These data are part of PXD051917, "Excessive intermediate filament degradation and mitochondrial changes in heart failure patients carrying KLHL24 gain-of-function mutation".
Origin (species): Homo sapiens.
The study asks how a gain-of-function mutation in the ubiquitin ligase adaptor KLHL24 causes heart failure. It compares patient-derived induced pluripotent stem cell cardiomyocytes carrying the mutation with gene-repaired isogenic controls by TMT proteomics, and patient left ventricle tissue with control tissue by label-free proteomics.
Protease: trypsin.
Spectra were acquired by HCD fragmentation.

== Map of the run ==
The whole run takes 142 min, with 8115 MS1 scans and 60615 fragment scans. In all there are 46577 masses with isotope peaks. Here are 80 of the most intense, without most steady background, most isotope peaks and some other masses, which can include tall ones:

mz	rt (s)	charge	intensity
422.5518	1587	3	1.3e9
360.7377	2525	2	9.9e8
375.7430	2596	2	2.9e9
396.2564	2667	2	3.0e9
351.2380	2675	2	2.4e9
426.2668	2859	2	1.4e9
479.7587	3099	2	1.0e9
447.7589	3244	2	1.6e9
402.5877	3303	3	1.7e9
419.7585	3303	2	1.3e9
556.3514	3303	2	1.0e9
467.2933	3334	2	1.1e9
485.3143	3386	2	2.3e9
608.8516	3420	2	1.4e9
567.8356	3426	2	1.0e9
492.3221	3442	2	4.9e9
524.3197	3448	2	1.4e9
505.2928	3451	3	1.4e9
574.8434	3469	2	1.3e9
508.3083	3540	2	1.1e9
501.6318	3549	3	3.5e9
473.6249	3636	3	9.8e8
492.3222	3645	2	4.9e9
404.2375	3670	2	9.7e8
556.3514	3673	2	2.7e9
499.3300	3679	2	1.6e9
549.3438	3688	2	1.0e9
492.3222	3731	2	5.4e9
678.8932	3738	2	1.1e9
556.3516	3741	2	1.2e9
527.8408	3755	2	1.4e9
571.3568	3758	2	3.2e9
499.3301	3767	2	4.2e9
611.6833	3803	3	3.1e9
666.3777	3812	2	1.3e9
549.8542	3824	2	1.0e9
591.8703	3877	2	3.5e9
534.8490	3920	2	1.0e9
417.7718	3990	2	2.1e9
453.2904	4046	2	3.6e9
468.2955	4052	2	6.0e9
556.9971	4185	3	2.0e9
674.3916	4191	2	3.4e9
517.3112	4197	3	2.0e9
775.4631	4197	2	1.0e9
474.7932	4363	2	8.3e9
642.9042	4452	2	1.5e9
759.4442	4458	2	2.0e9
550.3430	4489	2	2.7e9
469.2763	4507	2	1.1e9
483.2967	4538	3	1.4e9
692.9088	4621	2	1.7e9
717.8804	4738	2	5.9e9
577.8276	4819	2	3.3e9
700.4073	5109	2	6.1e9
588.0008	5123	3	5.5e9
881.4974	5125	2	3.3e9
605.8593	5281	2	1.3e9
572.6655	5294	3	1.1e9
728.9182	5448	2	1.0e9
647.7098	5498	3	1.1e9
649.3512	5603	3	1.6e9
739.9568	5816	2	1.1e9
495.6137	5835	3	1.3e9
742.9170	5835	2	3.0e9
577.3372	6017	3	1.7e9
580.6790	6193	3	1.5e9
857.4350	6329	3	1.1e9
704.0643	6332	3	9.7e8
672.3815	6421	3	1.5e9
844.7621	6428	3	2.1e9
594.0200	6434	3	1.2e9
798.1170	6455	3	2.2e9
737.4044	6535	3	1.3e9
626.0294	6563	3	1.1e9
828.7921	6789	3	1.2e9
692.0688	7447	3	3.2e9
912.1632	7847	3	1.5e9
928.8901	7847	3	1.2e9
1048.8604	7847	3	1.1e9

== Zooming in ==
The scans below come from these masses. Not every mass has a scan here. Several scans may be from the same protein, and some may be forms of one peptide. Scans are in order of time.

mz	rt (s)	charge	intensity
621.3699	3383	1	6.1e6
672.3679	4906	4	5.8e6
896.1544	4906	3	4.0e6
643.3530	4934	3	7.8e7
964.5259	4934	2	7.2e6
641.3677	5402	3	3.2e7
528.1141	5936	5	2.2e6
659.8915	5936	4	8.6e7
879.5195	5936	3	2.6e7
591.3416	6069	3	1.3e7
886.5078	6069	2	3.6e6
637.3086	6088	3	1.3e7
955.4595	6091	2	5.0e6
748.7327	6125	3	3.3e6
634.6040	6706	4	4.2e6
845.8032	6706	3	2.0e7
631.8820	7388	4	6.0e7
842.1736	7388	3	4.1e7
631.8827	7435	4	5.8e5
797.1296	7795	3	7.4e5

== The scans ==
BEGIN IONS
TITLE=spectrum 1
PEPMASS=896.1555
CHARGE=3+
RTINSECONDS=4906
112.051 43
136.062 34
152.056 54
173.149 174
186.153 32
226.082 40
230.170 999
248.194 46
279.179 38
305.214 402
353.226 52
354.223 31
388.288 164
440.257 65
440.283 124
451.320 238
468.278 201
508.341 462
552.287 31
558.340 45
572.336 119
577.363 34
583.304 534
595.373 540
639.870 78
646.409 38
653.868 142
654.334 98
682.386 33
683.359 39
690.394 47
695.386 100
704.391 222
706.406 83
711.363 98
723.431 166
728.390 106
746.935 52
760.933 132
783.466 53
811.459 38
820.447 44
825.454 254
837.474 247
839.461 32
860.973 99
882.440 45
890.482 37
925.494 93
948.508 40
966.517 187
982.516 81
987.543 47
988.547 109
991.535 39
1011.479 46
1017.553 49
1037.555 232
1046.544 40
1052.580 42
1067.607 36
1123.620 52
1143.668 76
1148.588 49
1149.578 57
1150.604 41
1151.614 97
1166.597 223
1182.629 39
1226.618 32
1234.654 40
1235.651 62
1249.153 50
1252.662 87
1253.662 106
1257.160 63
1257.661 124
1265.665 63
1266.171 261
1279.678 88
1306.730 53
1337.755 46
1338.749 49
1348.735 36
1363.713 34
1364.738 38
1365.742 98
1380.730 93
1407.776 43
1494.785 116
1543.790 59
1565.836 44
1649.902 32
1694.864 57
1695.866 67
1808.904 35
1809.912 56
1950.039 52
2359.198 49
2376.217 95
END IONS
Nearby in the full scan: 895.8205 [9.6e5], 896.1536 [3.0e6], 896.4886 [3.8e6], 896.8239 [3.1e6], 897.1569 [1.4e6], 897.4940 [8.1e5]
Fragment matches: y1 451.320; y2 508.341; y3 595.373; y4 723.431; y5 837.474; y6 966.517; y7 1037.555; y8 1166.597; y9 1279.678; y10 1380.730; y11 1543.790; y12^2 988.547; y14^2 1052.580; b1 468.278; b2 583.304; b4 711.363; b5 1143.668; b5^2 572.336; b6 1306.730; b6^2 653.868; b7 1407.776; b7^2 704.391; b8^2 760.933; b9 1649.902; b9^2 825.454; b10^2 860.973; b11^2 925.494; b12^2 982.516; b13^2 1046.544; y3-18 577.363; y4-17 706.406; y5-17 820.447; y6-18 948.508; y8-18 1148.588; y8-17 1149.578; y10-17 1363.713; b7-18^2 695.386; a1 440.283; p-17^3 890.482; cleaved tag 305.214
Possible sequences:
1. [+304.2071]-YDAGK[+304.2071]YTIEAENQSGK[+304.2071] - 0.99
Source protein: Titin (TTN, Q8WZ42)

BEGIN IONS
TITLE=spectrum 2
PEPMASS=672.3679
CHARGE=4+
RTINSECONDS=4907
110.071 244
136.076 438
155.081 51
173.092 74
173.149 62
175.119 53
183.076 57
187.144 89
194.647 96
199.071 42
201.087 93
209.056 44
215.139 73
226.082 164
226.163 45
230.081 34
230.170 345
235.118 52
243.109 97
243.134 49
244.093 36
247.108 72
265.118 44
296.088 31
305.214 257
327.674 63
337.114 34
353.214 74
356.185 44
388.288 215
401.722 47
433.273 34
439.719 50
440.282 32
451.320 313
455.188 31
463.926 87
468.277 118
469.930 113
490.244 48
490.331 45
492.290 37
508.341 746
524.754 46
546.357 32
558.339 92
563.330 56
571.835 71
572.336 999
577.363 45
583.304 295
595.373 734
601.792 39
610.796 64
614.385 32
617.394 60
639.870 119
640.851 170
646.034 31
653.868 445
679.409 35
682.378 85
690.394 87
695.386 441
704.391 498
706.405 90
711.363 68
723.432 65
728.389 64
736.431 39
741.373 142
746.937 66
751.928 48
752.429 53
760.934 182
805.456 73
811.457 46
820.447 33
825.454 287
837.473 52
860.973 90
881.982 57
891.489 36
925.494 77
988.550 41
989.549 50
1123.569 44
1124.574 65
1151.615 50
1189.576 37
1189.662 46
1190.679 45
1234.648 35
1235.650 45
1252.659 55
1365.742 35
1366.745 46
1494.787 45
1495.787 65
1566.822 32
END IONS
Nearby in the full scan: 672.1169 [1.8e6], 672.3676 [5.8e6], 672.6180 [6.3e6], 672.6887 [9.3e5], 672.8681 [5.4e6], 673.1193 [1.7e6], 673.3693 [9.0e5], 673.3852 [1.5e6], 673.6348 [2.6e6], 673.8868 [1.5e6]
Same neutral mass as scan 1, at another charge and at about the same time. Recurring here: that scan's b10^2, b11^2, y1, y2, y3, y4, y5 and y12^2.
Fragment matches: y1 451.320; y1^2 226.163; y2 508.341; y3 595.373; y4 723.432; y5 837.473; y12^2 988.550; b1 468.277; b2 583.304; b4 711.363; b5^2 572.336; b6^2 653.868; b7^2 704.391; b8^2 760.934; b9^2 825.454; b10^2 860.973; b11^2 925.494; y2-18 490.331; y3-18 577.363; y4-17 706.405; y4-18^2 353.214; y5-17 820.447; b5-18^2 563.330; b7-18^2 695.386; b8-18^2 751.928; a1 440.282; internal EA-28 173.092; internal EA-18 183.076; internal TI-28 187.144; internal EA 201.087; internal TI 215.139; internal EN-18 226.082; internal NQ 243.109; internal IE 243.134; internal EN 244.093; internal YT-18 247.108; internal YT 265.118; Y immonium 136.076; cleaved tag 305.214; b8-18^2+i 752.429
Possible sequences:
1. [+304.2071]-YDAGK[+304.2071]YTIEAENQSGK[+304.2071] - 0.99
Source protein: Titin (TTN, Q8WZ42)

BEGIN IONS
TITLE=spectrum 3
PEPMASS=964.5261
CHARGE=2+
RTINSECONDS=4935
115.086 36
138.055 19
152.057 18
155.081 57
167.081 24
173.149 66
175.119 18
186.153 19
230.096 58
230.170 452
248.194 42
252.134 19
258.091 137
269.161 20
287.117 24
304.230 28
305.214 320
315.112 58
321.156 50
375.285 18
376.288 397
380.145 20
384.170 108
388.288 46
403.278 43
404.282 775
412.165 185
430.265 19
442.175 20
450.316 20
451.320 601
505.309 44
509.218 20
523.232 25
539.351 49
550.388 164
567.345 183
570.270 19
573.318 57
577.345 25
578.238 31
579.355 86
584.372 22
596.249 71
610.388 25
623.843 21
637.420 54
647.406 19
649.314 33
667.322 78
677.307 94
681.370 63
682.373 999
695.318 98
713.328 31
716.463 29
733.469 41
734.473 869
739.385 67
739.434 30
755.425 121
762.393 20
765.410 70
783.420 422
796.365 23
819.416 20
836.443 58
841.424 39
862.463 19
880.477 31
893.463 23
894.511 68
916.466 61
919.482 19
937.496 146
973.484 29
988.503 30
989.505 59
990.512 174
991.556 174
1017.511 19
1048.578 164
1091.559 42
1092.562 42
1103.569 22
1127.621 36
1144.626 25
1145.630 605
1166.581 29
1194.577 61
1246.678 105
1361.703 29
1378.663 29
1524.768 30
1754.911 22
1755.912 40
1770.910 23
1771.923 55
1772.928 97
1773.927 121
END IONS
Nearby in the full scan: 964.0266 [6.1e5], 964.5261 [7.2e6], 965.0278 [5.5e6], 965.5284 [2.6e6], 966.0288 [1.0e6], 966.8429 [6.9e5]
Fragment matches: y1 451.320; y2 550.388; y3 637.420; y4 734.473; y5 894.511; y6 991.556; y7 1048.578; y8 1145.630; y8^2 573.318; y9 1246.678; y9^2 623.843; y10 1361.703; y11 1524.768; b1 404.282; b2 567.345; b3 682.373; b4 783.420; b5 880.477; b6 937.496; b8 1194.577; b10 1378.663; y4-18 716.463; y8-18 1127.621; b4-18 765.410; b5-18 862.463; b6-18 919.482; a1 376.288; a2 539.351; a4 755.425; a8 1166.581; internal PG 155.081; internal PC[+57.0215]-28 230.096; internal PGP 252.134; internal PC[+57.0215] 258.091; internal GPC[+57.0215] 315.112; internal YDT 380.145; internal PGPC[+57.0215] 412.165; internal PC[+57.0215]PS 442.175; internal PGPC[+57.0215]P 509.218; internal PGPC[+57.0215]PS 596.249; cleaved tag 305.214
Possible sequences:
1. [+304.2071]-VYDTPGPC[+57.0215]PSVK[+304.2071] - 0.99
Source protein: Titin (TTN, Q8WZ42)

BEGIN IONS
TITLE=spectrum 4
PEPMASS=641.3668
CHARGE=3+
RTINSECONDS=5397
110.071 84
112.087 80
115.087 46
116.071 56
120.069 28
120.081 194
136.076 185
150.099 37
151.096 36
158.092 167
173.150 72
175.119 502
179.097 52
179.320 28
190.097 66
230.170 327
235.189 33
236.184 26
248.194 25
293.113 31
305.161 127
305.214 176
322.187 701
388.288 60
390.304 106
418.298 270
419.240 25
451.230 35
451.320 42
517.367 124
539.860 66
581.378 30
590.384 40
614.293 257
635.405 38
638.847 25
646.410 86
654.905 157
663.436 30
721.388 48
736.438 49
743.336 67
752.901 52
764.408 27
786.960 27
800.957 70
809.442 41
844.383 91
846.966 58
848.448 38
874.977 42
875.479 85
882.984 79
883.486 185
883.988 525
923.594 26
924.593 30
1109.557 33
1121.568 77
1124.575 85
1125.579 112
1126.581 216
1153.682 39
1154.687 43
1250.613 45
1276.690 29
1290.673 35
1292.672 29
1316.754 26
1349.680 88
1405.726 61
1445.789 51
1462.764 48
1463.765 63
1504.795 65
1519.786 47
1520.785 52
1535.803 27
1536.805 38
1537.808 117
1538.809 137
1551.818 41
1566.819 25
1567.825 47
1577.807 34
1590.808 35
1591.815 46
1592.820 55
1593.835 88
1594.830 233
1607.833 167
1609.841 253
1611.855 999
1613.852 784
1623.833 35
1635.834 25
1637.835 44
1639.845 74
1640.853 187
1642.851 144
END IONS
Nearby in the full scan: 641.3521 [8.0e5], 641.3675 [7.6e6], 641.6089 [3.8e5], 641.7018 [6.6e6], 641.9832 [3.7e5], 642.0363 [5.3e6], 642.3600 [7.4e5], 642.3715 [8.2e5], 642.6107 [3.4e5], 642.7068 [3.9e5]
Fragment matches: y1 175.119; y2 322.187; y3 451.230; y4 614.293; y5 743.336; y6 844.383; y7 1276.690; y7^2 638.847; y8 1405.726; y9 1504.795; y9^2 752.901; b1 418.298; b2 517.367; b3 646.410; b4^2 539.860; b5^2 590.384; b6^2 654.905; b7^2 736.438; b8^2 800.957; y1-17 158.092; y2-17 305.161; b5-18^2 581.378; a1 390.304; R-17 immonium 112.087; F immonium 120.081; Y immonium 136.076; cleaved tag 305.214
Possible sequences:
1. [+304.2071]-LVEK[+304.2071]TEYEFR - 0.99
Source protein: Titin (TTN, Q8WZ42)

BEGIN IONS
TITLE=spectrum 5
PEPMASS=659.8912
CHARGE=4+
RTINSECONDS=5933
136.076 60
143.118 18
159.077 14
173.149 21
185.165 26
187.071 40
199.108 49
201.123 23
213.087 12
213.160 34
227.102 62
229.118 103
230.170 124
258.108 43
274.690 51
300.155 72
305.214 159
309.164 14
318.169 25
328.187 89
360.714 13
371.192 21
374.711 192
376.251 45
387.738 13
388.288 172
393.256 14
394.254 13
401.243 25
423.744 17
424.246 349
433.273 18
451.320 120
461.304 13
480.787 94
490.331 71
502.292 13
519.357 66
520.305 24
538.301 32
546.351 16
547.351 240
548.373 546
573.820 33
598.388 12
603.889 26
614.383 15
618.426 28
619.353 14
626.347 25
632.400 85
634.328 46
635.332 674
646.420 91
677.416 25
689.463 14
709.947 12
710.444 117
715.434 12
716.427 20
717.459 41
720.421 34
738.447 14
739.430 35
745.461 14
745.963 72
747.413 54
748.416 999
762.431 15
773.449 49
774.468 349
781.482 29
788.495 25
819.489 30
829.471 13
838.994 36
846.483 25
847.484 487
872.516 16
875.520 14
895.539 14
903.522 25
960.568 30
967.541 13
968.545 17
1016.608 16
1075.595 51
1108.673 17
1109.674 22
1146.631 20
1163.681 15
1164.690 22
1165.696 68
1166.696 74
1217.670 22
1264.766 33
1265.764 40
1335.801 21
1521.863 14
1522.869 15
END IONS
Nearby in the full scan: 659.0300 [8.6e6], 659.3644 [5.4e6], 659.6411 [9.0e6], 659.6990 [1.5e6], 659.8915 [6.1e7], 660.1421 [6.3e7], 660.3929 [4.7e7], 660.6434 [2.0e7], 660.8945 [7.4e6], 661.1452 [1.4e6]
Fragment matches: y1 451.320; y2 548.373; y2^2 274.690; y3 677.416; y4 774.468; y4^2 387.738; y5^2 603.889; y6^2 632.400; y8^2 710.444; y9^2 745.963; y10^2 781.482; y11^2 838.994; y12^2 895.539; b1 376.251; b2 433.273; b3 520.305; b4 635.332; b5 748.416; b6 847.484; b7 960.568; b8 1075.595; b9 1146.631; b10 1217.670; b3-18 502.292; b6-18 829.471; a5 720.421; a6 819.489; internal DA-28 159.077; internal LV-28 185.165; internal DA 187.071; internal PE-28 199.108; internal DL-28 201.123; internal LV 213.160; internal PE 227.102; internal DL 229.118; internal DAA 258.108; internal LDA 300.155; internal DLV 328.187; internal LDAA 371.192; internal GK[+304.2071] 490.331; internal GGK[+304.2071] 547.351; internal VGGK[+304.2071] 646.420; internal GK[+304.2071]PE 716.427; cleaved tag 305.214
Possible sequences:
1. [+304.2071]-AGSDLVLDAAVGGK[+304.2071]PEPK[+304.2071] - 0.99
Source protein: Titin (TTN, Q8WZ42)
Looks chimeric with: [+304.2071]-GYTLVEYETYK[+304.2071]/3 at m/z 658.70, with y2 614.383; b3 626.347; y3 715.434; b4 739.430; b6 967.541

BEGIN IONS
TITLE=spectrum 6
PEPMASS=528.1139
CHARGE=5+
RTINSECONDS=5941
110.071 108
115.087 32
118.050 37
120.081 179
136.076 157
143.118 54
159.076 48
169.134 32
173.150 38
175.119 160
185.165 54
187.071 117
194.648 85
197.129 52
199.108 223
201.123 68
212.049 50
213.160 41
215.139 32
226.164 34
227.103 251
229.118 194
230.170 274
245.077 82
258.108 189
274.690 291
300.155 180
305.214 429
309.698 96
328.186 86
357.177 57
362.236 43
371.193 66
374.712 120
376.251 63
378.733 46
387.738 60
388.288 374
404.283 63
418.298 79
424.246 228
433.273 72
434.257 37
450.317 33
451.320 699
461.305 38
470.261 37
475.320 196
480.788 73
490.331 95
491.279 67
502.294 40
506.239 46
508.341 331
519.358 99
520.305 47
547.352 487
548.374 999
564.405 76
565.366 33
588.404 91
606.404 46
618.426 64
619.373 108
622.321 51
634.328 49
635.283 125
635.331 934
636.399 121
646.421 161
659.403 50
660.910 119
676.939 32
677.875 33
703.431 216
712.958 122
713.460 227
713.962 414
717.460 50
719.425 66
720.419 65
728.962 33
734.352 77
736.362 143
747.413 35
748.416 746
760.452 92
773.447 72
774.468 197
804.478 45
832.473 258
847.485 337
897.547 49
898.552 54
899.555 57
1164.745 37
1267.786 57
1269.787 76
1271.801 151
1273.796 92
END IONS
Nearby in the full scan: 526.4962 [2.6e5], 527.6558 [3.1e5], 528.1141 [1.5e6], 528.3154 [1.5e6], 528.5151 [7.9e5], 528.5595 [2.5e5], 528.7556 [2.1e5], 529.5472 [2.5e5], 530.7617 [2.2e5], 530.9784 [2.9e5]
The same neutral mass as scan 5, at another charge and at about the same time. Recurring here: scan 5's b4, b5, b6, y1, y2, y2^2, y4 and y4^2.
Fragment matches: y1 451.320; y1^2 226.164; y2 548.374; y2^2 274.690; y4 774.468; y4^2 387.738; y7^2 660.910; b1 376.251; b2 433.273; b3 520.305; b4 635.331; b5 748.416; b6 847.485; y3-18 659.403; y4-18^2 378.733; b3-18 502.294; a5 720.419; internal DAA 258.108; internal LDA 300.155; internal DLV 328.186; internal DAAV 357.177; internal LDAA 371.193; internal GGK[+304.2071] 547.352; internal VGGK[+304.2071] 646.421; cleaved tag 305.214
Possible sequences:
1. [+304.2071]-AGSDLVLDAAVGGK[+304.2071]PEPK[+304.2071] - 0.99
Source protein: Titin (TTN, Q8WZ42)
Looks chimeric with: [+304.2071]-GIIDELQGK[+304.2071]/3 at m/z 527.65, with b2 475.320; y2 508.341; b3 588.404; y3 636.399; b4 703.431; b5 832.473

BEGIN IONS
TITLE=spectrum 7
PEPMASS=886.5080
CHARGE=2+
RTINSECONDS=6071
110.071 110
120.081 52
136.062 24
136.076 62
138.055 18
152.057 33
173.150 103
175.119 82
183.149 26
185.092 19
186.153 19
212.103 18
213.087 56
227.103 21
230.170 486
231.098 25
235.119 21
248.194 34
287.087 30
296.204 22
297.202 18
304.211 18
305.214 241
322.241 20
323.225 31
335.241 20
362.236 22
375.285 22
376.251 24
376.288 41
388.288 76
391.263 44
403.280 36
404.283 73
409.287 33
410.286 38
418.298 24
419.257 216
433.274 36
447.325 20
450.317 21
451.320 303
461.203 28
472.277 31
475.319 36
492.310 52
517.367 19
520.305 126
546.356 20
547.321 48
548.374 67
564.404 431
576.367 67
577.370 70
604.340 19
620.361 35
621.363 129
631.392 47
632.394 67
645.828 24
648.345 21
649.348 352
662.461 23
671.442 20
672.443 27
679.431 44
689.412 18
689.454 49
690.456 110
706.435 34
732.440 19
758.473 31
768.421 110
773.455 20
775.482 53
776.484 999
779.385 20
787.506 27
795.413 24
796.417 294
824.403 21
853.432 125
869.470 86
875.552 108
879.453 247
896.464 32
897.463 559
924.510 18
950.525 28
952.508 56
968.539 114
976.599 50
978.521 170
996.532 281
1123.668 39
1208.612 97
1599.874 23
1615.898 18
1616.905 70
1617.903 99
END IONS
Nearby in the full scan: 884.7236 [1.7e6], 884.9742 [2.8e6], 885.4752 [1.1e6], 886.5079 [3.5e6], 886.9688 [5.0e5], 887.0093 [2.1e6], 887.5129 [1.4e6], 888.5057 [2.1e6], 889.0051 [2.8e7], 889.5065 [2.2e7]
Fragment matches: y1 451.320; y2 564.404; y3 679.431; y4 776.484; y5 875.552; y6 976.599; y7 1123.668; b1 419.257; b2 520.305; b3 649.348; b4 796.417; b5 897.463; b6 996.532; b8 1208.612; y4-18 758.473; b4-17 779.385; b5-18 879.453; b6-18 978.521; a1 391.263; a2 492.310; a4 768.421; a5 869.470; a6 968.539; internal PD-28 185.092; internal PD 213.087; internal TE 231.098; F immonium 120.081; cleaved tag 305.214
Possible sequences:
1. [+304.2071]-NTEFTVPDLK[+304.2071] - 0.99
Source protein: Titin (TTN, Q8WZ42)

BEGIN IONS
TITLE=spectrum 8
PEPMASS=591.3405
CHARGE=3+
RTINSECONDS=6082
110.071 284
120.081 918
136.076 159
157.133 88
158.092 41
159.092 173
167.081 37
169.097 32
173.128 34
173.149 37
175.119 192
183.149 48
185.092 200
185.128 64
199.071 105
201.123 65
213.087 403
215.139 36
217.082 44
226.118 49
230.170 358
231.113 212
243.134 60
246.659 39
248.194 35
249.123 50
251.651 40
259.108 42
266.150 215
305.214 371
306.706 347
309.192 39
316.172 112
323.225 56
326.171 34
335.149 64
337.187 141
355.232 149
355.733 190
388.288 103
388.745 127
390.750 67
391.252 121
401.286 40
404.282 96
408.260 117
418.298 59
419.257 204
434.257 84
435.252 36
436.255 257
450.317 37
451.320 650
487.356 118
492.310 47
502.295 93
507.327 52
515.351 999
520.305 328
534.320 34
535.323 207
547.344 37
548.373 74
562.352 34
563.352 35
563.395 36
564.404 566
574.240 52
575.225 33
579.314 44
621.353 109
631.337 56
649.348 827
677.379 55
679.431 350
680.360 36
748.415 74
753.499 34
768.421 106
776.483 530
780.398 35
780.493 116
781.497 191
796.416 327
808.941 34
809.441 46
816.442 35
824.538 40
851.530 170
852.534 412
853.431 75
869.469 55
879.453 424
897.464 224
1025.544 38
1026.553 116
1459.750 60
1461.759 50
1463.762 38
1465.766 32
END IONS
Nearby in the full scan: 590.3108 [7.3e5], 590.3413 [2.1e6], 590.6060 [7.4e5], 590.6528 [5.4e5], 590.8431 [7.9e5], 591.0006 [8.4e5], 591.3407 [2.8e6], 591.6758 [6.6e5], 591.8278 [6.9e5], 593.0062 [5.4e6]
Same neutral mass as scan 7, in a different charge state and at about the same time. The peaks in common include that scan's b2, b3, b4, b5, y1, y2, y3 and y4.
Fragment matches: y1 451.320; y2 564.404; y3 679.431; y4 776.483; y4^2 388.745; y9^2 677.379; b1 419.257; b2 520.305; b3 649.348; b4 796.416; b5 897.464; b2-18 502.295; b3-18 631.337; b5-18 879.453; a2 492.310; a3 621.353; a4 768.421; a5 869.469; internal PDL 326.171; F immonium 120.081; cleaved tag 305.214
Possible sequences:
1. [+304.2071]-NTEFTVPDLK[+304.2071] - 0.99
Source protein: Titin (TTN, Q8WZ42)

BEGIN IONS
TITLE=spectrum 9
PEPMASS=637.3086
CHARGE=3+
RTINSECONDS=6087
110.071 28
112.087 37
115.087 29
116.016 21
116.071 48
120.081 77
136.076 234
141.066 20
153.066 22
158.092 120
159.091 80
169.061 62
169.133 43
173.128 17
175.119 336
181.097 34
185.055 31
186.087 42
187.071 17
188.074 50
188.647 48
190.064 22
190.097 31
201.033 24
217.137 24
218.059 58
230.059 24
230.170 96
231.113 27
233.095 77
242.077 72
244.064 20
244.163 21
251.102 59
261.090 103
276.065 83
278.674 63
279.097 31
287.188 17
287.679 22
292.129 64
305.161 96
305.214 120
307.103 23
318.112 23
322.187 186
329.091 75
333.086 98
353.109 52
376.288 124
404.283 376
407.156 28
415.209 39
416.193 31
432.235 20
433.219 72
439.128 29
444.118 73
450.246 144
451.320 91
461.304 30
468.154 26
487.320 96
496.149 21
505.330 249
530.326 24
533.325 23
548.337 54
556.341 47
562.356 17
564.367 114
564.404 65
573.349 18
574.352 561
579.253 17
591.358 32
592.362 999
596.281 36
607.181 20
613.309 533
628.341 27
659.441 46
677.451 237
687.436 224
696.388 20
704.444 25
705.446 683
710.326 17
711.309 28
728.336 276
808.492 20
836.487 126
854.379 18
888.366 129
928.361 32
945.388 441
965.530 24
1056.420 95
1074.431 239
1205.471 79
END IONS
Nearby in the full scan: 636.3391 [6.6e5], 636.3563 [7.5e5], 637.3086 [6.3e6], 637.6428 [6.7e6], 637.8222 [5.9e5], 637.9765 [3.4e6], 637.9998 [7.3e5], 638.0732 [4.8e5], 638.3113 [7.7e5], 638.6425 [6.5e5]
Fragment matches: y1 175.119; y2 322.187; y3 450.246; y4 613.309; y5 728.336; y6 888.366; y7 945.388; y8 1074.431; y9 1205.471; b1 404.283; b2 505.330; b3 592.362; b4 705.446; b5 836.487; b6 965.530; y1-17 158.092; y2-17 305.161; y3-18 432.235; y3-17 433.219; y4-17 596.281; y5-18 710.326; y5-17 711.309; y7-17 928.361; y8-18 1056.420; b2-18 487.320; b3-18 574.352; b4-18 687.436; a1 376.288; a3 564.367; a4 677.451; a5 808.492; internal EG-18 169.061; internal EG 187.071; internal GC[+57.0215]-28 190.064; internal GC[+57.0215] 218.059; internal ME-28 233.095; internal DY-28 251.102; internal ME 261.090; internal C[+57.0215]D 276.065; internal DY 279.097; internal YQ 292.129; internal MEG 318.112; internal GC[+57.0215]D 333.086; internal DYQ 407.156; internal C[+57.0215]DY 439.128; internal GC[+57.0215]DY 496.149; R-17 immonium 112.087; F immonium 120.081; Y immonium 136.076; cleaved tag 305.214
Possible sequences:
1. [+304.2071]-VTSLMEGC[+57.0215]DYQFR - 0.99
Source protein: Titin (TTN, Q8WZ42)

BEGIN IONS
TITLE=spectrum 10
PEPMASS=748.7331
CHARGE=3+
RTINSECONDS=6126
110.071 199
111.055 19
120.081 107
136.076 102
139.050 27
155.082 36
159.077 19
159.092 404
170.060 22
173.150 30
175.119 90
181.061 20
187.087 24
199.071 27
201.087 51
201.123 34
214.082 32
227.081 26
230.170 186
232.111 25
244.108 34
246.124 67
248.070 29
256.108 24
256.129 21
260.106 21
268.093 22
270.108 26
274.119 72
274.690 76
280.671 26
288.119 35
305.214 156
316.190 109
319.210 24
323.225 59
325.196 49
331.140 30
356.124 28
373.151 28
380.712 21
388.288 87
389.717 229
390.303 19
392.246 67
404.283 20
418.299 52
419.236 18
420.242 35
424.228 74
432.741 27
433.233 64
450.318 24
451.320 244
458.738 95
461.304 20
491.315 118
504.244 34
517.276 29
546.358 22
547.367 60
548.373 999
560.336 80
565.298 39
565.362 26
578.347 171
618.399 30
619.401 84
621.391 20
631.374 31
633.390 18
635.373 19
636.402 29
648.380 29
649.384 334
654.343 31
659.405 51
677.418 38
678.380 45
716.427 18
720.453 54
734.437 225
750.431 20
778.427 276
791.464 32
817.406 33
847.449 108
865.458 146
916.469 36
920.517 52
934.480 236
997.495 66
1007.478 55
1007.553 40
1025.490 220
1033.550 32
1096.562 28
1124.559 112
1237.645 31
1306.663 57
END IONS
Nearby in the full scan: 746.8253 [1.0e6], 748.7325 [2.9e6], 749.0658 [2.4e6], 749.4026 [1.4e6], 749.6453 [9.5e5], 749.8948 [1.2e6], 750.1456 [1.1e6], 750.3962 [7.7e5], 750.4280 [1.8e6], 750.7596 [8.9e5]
Fragment matches: y1 451.320; y2 548.373; y2^2 274.690; y3 677.418; y4 734.437; y5 920.517; y6 1007.553; b1 392.246; b2 491.315; b3 578.347; b4 649.384; b5 778.427; b6 865.458; b7 1025.490; b8 1124.559; b9 1237.645; y3-18 659.405; y4-18 716.427; b3-18 560.336; b4-18 631.374; b6-18 847.449; b7-18 1007.478; b10-18 1306.663; a4 621.391; a5 750.431; a7 997.495; a8 1096.562; internal SA 159.077; internal AE 201.087; internal LS 201.123; internal C[+57.0215]V-28 232.111; internal WG 244.108; internal SW-28 246.124; internal SC[+57.0215] 248.070; internal SW-18 256.108; internal C[+57.0215]V 260.106; internal SAE-18 270.108; internal SW 274.119; internal SAE 288.119; internal SWG 331.140; internal WGE 373.151; W immonium 159.092; cleaved tag 305.214
Possible sequences:
1. [+304.2071]-SVSAESC[+57.0215]VLSWGEPK[+304.2071] - 0.99
Source protein: Titin (TTN, Q8WZ42)

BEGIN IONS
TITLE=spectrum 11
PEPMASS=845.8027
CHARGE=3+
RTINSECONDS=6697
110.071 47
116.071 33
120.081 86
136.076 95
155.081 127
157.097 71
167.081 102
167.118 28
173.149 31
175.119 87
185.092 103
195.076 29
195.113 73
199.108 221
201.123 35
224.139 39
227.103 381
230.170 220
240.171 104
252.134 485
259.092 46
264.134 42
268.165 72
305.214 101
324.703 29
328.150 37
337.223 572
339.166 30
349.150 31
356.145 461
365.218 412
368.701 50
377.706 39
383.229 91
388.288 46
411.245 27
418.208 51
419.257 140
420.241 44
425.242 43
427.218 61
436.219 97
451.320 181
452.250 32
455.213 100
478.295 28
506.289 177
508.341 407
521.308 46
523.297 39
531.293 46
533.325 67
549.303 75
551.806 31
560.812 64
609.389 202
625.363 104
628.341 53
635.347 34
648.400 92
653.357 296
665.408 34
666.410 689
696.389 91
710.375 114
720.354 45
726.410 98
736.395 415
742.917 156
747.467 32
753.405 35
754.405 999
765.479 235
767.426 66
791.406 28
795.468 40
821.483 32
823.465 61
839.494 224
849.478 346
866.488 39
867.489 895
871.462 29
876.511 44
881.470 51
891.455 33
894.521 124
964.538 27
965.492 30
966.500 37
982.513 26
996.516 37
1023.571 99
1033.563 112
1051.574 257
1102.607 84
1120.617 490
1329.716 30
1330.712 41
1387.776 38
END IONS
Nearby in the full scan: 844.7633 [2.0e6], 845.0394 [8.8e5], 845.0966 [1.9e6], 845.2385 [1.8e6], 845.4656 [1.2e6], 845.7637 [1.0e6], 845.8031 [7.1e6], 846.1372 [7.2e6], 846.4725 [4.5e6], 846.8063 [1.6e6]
Fragment matches: y1 451.320; y2 508.341; y3 609.389; y4 666.410; y5 765.479; y6 894.521; y7 1023.571; y8 1120.617; y8^2 560.812; y11 1387.776; y12^2 742.917; b1 419.257; b2 506.289; b3 653.357; b4 754.405; b5 867.489; b6 964.538; b7 1051.574; y4-18 648.400; y4-18^2 324.703; y5-18 747.467; y6-18 876.511; y8-18 1102.607; y8-18^2 551.806; b3-18 635.347; b4-18 736.395; b5-18 849.478; b7-18 1033.563; a2 478.295; a3 625.363; a4 726.410; a5 839.494; internal PG 155.081; internal VG 157.097; internal PS-18 167.081; internal PP-28 167.118; internal PS 185.092; internal PP 195.113; internal PE-28 199.108; internal PE 227.103; internal PPG 252.134; internal EE 259.092; internal PGI 268.165; internal SPPG 339.166; internal PEE 356.145; internal PPGI 365.218; internal PSPPG 436.219; internal PEEV 455.213; internal PSPPGI 549.303; F immonium 120.081; cleaved tag 305.214
Possible sequences:
1. [+304.2071]-NSFTIPSPPGIPEEVGTGK[+304.2071] - 0.99
Source protein: Titin (TTN, Q8WZ42)
Looks chimeric with: [+304.2071]-DLYANNVLSGGTTMYPGIADR/3 at m/z 844.76, with y1 175.119; b2 533.325; y6 628.341; b3 696.389; b4 767.426; y7 791.406; b5 881.470

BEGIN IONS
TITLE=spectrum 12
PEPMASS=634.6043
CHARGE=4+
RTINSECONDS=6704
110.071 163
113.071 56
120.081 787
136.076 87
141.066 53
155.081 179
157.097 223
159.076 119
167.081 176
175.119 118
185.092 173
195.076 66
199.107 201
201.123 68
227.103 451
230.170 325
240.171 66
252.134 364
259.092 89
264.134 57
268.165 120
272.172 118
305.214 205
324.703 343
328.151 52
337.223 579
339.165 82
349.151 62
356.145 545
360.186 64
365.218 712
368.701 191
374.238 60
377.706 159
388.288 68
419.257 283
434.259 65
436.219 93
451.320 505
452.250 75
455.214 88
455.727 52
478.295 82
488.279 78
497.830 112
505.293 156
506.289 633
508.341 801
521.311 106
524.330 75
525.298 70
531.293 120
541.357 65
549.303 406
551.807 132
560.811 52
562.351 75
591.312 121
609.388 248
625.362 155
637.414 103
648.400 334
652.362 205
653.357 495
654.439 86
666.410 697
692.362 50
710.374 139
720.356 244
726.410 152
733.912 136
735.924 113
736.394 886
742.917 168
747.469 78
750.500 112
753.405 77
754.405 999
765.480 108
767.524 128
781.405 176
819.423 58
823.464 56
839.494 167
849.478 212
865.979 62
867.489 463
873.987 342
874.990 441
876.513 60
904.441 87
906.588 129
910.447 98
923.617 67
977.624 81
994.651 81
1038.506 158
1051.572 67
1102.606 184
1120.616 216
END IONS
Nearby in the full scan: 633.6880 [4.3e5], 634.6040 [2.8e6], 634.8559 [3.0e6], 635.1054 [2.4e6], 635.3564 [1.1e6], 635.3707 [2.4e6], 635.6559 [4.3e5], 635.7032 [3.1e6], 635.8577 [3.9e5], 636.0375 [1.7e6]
The same neutral mass as scan 11, in a different charge state and at about the same time. Recurring here: scan 11's y1, y2, y3, y4, y5, y8, y8^2 and y12^2.
Fragment matches: y1 451.320; y2 508.341; y3 609.388; y4 666.410; y5 765.480; y8 1120.616; y8^2 560.811; y12^2 742.917; b1 419.257; b2 506.289; b3 653.357; b4 754.405; b5 867.489; b7 1051.572; y4-18 648.400; y4-18^2 324.703; y5-18 747.469; y5-18^2 374.238; y6-18 876.513; y8-18 1102.606; y8-18^2 551.807; y12-18^2 733.912; b2-18 488.279; b4-18 736.394; b5-18 849.478; a2 478.295; a3 625.362; a4 726.410; a5 839.494; internal GT-18 141.066; internal PG 155.081; internal VG 157.097; internal GT 159.076; internal PS-18 167.081; internal PS 185.092; internal PE-28 199.107; internal PE 227.103; internal PPG 252.134; internal EE 259.092; internal PGI 268.165; internal SPPG 339.165; internal PEE 356.145; internal PPGI 365.218; internal PSPPG 436.219; internal PEEV 455.214; internal PSPPGI 549.303; internal PPGIPE 591.312; F immonium 120.081; cleaved tag 305.214
Possible sequences:
1. [+304.2071]-NSFTIPSPPGIPEEVGTGK[+304.2071] - 0.99
Source protein: Titin (TTN, Q8WZ42)
Looks chimeric with: [+304.2071]-EAFEEAGVLLLRPR/3 at m/z 635.37, with y1 175.119; y2 272.172; b2 505.293; y4 541.357; b3 652.362; y5 654.439; y6 767.524; b4 781.405; b5 910.447; y8 923.617; y9 994.651; b7 1038.506

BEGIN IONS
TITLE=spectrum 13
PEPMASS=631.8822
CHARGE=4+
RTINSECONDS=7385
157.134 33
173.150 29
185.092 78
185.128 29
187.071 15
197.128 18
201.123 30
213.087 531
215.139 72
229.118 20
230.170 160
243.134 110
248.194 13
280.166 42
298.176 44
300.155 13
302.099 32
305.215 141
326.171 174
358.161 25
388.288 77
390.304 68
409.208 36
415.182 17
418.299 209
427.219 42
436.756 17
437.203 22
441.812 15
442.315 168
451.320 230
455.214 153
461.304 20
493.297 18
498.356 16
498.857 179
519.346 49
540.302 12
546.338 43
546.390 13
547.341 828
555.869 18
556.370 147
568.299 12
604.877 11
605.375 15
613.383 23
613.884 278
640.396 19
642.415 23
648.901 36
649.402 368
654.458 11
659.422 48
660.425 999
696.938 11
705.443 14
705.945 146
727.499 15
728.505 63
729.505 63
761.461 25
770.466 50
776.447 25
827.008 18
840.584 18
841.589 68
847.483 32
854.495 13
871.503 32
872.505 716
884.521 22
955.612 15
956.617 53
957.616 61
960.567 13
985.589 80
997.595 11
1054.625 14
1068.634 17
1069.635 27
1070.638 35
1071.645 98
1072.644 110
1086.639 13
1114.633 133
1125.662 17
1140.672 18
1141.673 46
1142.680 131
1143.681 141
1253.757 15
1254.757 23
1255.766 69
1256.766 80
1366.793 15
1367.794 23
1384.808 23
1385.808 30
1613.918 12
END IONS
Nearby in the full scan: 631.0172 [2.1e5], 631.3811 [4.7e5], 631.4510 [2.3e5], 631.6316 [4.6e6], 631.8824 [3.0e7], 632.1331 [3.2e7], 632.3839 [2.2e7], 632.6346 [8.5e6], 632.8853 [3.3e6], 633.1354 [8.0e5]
Fragment matches: y1 451.320; y2^2 442.315; y3^2 498.857; y4^2 556.370; y5^2 613.884; y6^2 649.402; y7^2 705.945; y8^2 770.466; y9^2 827.008; y10^2 884.521; b1 418.299; b2 547.341; b3 660.425; b5 872.505; b6 985.589; b7 1114.633; y5-18^2 604.877; y5-17^2 605.375; y6-18^2 640.396; y7-18^2 696.938; y8-18^2 761.461; b3-18 642.415; b5-18 854.495; a1 390.304; a2 519.346; a7 1086.639; internal LA-28 157.134; internal PD-28 185.092; internal LA 185.128; internal AD 187.071; internal DL-28 201.123; internal PD 213.087; internal EI-28 215.139; internal DL 229.118; internal EI 243.134; internal LAD 300.155; internal ADD 302.099; internal IPD 326.171; internal DLE 358.161; internal LADD 415.182; internal EIPD 455.214; internal LK[+304.2071] 546.390; internal PDLEL 568.299; internal DDLK[+304.2071] 776.447; cleaved tag 305.215
Possible sequences:
1. [+304.2071]-IEIPDLELADDLK[+304.2071]K[+304.2071] - 0.99
Source protein: Titin (TTN, Q8WZ42)

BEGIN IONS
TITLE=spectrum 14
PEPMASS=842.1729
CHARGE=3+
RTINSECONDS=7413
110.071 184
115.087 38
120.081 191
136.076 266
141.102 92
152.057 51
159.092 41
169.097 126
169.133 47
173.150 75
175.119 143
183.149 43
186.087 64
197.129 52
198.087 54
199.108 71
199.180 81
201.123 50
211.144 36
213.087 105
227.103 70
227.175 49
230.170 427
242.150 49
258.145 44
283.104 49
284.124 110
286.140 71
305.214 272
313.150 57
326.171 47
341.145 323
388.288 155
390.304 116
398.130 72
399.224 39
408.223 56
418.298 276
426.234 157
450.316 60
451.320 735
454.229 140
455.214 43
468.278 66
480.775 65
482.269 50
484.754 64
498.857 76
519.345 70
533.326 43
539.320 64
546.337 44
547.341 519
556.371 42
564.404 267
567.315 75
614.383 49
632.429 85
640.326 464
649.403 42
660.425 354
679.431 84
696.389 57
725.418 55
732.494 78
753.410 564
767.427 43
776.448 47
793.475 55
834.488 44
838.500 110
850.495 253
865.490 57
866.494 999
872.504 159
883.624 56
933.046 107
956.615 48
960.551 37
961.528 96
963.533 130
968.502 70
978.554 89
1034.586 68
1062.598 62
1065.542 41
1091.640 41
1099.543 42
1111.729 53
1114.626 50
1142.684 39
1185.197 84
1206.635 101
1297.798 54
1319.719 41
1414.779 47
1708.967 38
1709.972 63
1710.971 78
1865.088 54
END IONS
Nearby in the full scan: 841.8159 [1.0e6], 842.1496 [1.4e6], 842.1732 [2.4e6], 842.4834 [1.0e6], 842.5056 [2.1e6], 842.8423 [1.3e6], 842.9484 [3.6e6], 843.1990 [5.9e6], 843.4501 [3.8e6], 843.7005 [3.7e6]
Same neutral mass as scan 13, at another charge and at about the same time. The peaks in common include scan 13's b2, b3, b5, b7, y1, y3^2, y4^2 and y6^2.
Fragment matches: y1 451.320; y2 883.624; y3^2 498.857; y4 1111.729; y4^2 556.371; y6 1297.798; y6^2 649.403; y11 1865.088; y11^2 933.046; b1 418.298; b2 547.341; b3 660.425; b5 872.504; b7 1114.626; a1 390.304; a2 519.345; a3 632.429; internal IPD 326.171; internal EIPD 455.214; internal DDLK[+304.2071] 776.448; cleaved tag 305.214
Possible sequences:
1. [+304.2071]-IEIPDLELADDLK[+304.2071]K[+304.2071] - 0.99
Source protein: Titin (TTN, Q8WZ42)

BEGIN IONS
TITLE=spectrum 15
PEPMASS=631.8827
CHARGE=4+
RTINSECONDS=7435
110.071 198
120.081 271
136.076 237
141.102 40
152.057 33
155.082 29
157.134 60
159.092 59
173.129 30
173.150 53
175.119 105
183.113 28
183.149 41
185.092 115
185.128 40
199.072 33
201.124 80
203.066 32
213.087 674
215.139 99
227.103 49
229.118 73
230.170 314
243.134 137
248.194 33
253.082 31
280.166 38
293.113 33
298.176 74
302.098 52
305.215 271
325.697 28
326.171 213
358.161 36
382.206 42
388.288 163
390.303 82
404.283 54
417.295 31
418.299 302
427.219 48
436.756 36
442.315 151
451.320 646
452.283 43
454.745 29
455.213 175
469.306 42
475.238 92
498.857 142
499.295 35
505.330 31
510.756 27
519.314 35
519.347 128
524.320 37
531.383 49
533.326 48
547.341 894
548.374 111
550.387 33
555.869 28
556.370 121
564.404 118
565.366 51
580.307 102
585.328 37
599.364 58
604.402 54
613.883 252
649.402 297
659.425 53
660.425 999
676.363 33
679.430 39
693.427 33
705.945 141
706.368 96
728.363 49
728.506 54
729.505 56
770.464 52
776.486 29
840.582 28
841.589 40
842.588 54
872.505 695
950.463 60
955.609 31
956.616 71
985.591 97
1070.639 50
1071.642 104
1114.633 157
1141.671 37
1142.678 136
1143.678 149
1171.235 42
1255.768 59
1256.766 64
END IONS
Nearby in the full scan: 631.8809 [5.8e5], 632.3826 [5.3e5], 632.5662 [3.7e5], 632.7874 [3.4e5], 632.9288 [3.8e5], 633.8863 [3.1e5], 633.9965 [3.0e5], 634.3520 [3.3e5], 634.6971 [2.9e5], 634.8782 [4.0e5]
The same precursor as scan 13. Shared peaks include scan 13's y1, y2^2, y3^2, y4^2, y5^2, y6^2, y7^2 and y8^2.
Fragment matches: y1 451.320; y2^2 442.315; y3^2 498.857; y4^2 556.370; y5^2 613.883; y6^2 649.402; y7^2 705.945; y8^2 770.464; b1 418.299; b2 547.341; b3 660.425; b5 872.505; b6 985.591; b7 1114.633; a1 390.303; a2 519.347; internal LA-28 157.134; internal PD-28 185.092; internal LA 185.128; internal DL-28 201.124; internal PD 213.087; internal EI-28 215.139; internal DL 229.118; internal EI 243.134; internal ADD 302.098; internal IPD 326.171; internal DLE 358.161; internal EIPD 455.213; cleaved tag 305.215
Possible sequences:
1. [+304.2071]-IEIPDLELADDLK[+304.2071]K[+304.2071] - 0.99
Source protein: Titin (TTN, Q8WZ42)

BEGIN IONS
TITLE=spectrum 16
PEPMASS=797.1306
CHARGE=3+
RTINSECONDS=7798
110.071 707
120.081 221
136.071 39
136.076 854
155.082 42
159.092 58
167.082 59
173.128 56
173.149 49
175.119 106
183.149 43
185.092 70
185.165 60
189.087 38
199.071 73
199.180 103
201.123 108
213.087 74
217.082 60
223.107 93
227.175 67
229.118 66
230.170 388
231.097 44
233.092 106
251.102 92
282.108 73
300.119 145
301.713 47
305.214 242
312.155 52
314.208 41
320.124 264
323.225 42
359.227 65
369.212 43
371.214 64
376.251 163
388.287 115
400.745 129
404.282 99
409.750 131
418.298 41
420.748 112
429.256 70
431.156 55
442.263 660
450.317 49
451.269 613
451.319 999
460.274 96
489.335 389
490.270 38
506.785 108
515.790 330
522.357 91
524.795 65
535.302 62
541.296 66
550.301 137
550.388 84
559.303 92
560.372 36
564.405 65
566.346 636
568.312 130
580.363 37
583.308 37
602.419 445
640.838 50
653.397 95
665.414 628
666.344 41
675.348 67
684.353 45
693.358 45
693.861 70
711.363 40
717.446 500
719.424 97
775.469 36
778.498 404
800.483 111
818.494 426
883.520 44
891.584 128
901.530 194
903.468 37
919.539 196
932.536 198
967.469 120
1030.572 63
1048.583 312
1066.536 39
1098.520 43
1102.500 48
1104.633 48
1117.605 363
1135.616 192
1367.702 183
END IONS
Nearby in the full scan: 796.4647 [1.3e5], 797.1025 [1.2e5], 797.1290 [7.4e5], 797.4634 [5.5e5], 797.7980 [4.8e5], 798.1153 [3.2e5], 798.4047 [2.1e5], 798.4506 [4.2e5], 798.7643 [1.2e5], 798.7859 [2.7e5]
Fragment matches: y1 451.319; y2 566.346; y3 665.414; y4 778.498; y5 891.584; b1 376.251; b2 489.335; b3 602.419; b4 717.446; b5 818.494; b6 919.539; b7 1048.583; b8 1135.616; b5-18 800.483; b6-18 901.530; b7-18 1030.572; b8-18 1117.605; b10-18 1367.702; internal SL-28 173.128; internal DT-28 189.087; internal DT-18 199.071; internal II-28 199.180; internal SL 201.123; internal TE-18 213.087; internal DT 217.082; internal SY-28 223.107; internal II 227.175; internal ID 229.118; internal TE 231.097; internal SY-18 233.092; internal SY 251.102; internal SLL 314.208; Y immonium 136.076; cleaved tag 305.214
Possible sequences:
1. [+304.2071]-AIIDTTESYSLLIVDK[+304.2071] - 0.99
Source protein: Titin (TTN, Q8WZ42)

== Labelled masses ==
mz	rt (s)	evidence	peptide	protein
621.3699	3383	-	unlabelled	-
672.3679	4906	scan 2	[+304.2071]-YDAGK[+304.2071]YTIEAENQSGK[+304.2071]	TTN
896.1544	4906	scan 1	[+304.2071]-YDAGK[+304.2071]YTIEAENQSGK[+304.2071]	TTN
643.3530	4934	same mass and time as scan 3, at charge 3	[+304.2071]-VYDTPGPC[+57.0215]PSVK[+304.2071]	TTN
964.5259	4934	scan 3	[+304.2071]-VYDTPGPC[+57.0215]PSVK[+304.2071]	TTN
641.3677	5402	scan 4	[+304.2071]-LVEK[+304.2071]TEYEFR	TTN
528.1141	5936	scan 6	[+304.2071]-AGSDLVLDAAVGGK[+304.2071]PEPK[+304.2071]	TTN
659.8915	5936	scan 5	[+304.2071]-AGSDLVLDAAVGGK[+304.2071]PEPK[+304.2071]	TTN
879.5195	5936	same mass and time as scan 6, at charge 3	[+304.2071]-AGSDLVLDAAVGGK[+304.2071]PEPK[+304.2071]	TTN
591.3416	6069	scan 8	[+304.2071]-NTEFTVPDLK[+304.2071]	TTN
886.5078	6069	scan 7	[+304.2071]-NTEFTVPDLK[+304.2071]	TTN
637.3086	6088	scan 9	[+304.2071]-VTSLMEGC[+57.0215]DYQFR	TTN
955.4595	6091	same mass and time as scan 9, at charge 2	[+304.2071]-VTSLMEGC[+57.0215]DYQFR	TTN
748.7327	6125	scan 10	[+304.2071]-SVSAESC[+57.0215]VLSWGEPK[+304.2071]	TTN
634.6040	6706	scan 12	[+304.2071]-NSFTIPSPPGIPEEVGTGK[+304.2071]	TTN
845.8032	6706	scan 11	[+304.2071]-NSFTIPSPPGIPEEVGTGK[+304.2071]	TTN
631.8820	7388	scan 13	[+304.2071]-IEIPDLELADDLK[+304.2071]K[+304.2071]	TTN
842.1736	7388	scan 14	[+304.2071]-IEIPDLELADDLK[+304.2071]K[+304.2071]	TTN
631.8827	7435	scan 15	[+304.2071]-IEIPDLELADDLK[+304.2071]K[+304.2071]	TTN
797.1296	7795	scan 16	[+304.2071]-AIIDTTESYSLLIVDK[+304.2071]	TTN

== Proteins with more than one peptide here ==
- Scans 1, 2, 3, 4, 5, 6, 7, 8, 9, 10, 11, 12, 13, 14, 15 and 16: 10 peptides of Titin (TTN, Q8WZ42). These scans cover residues 29535-29544, 29679-29693, 29988-30005, 30162-30180, 30229-30241, 30326-30335, 30368-30381, 30418-30433, 30437-30452 and 30461-30472 of its 34350 residues.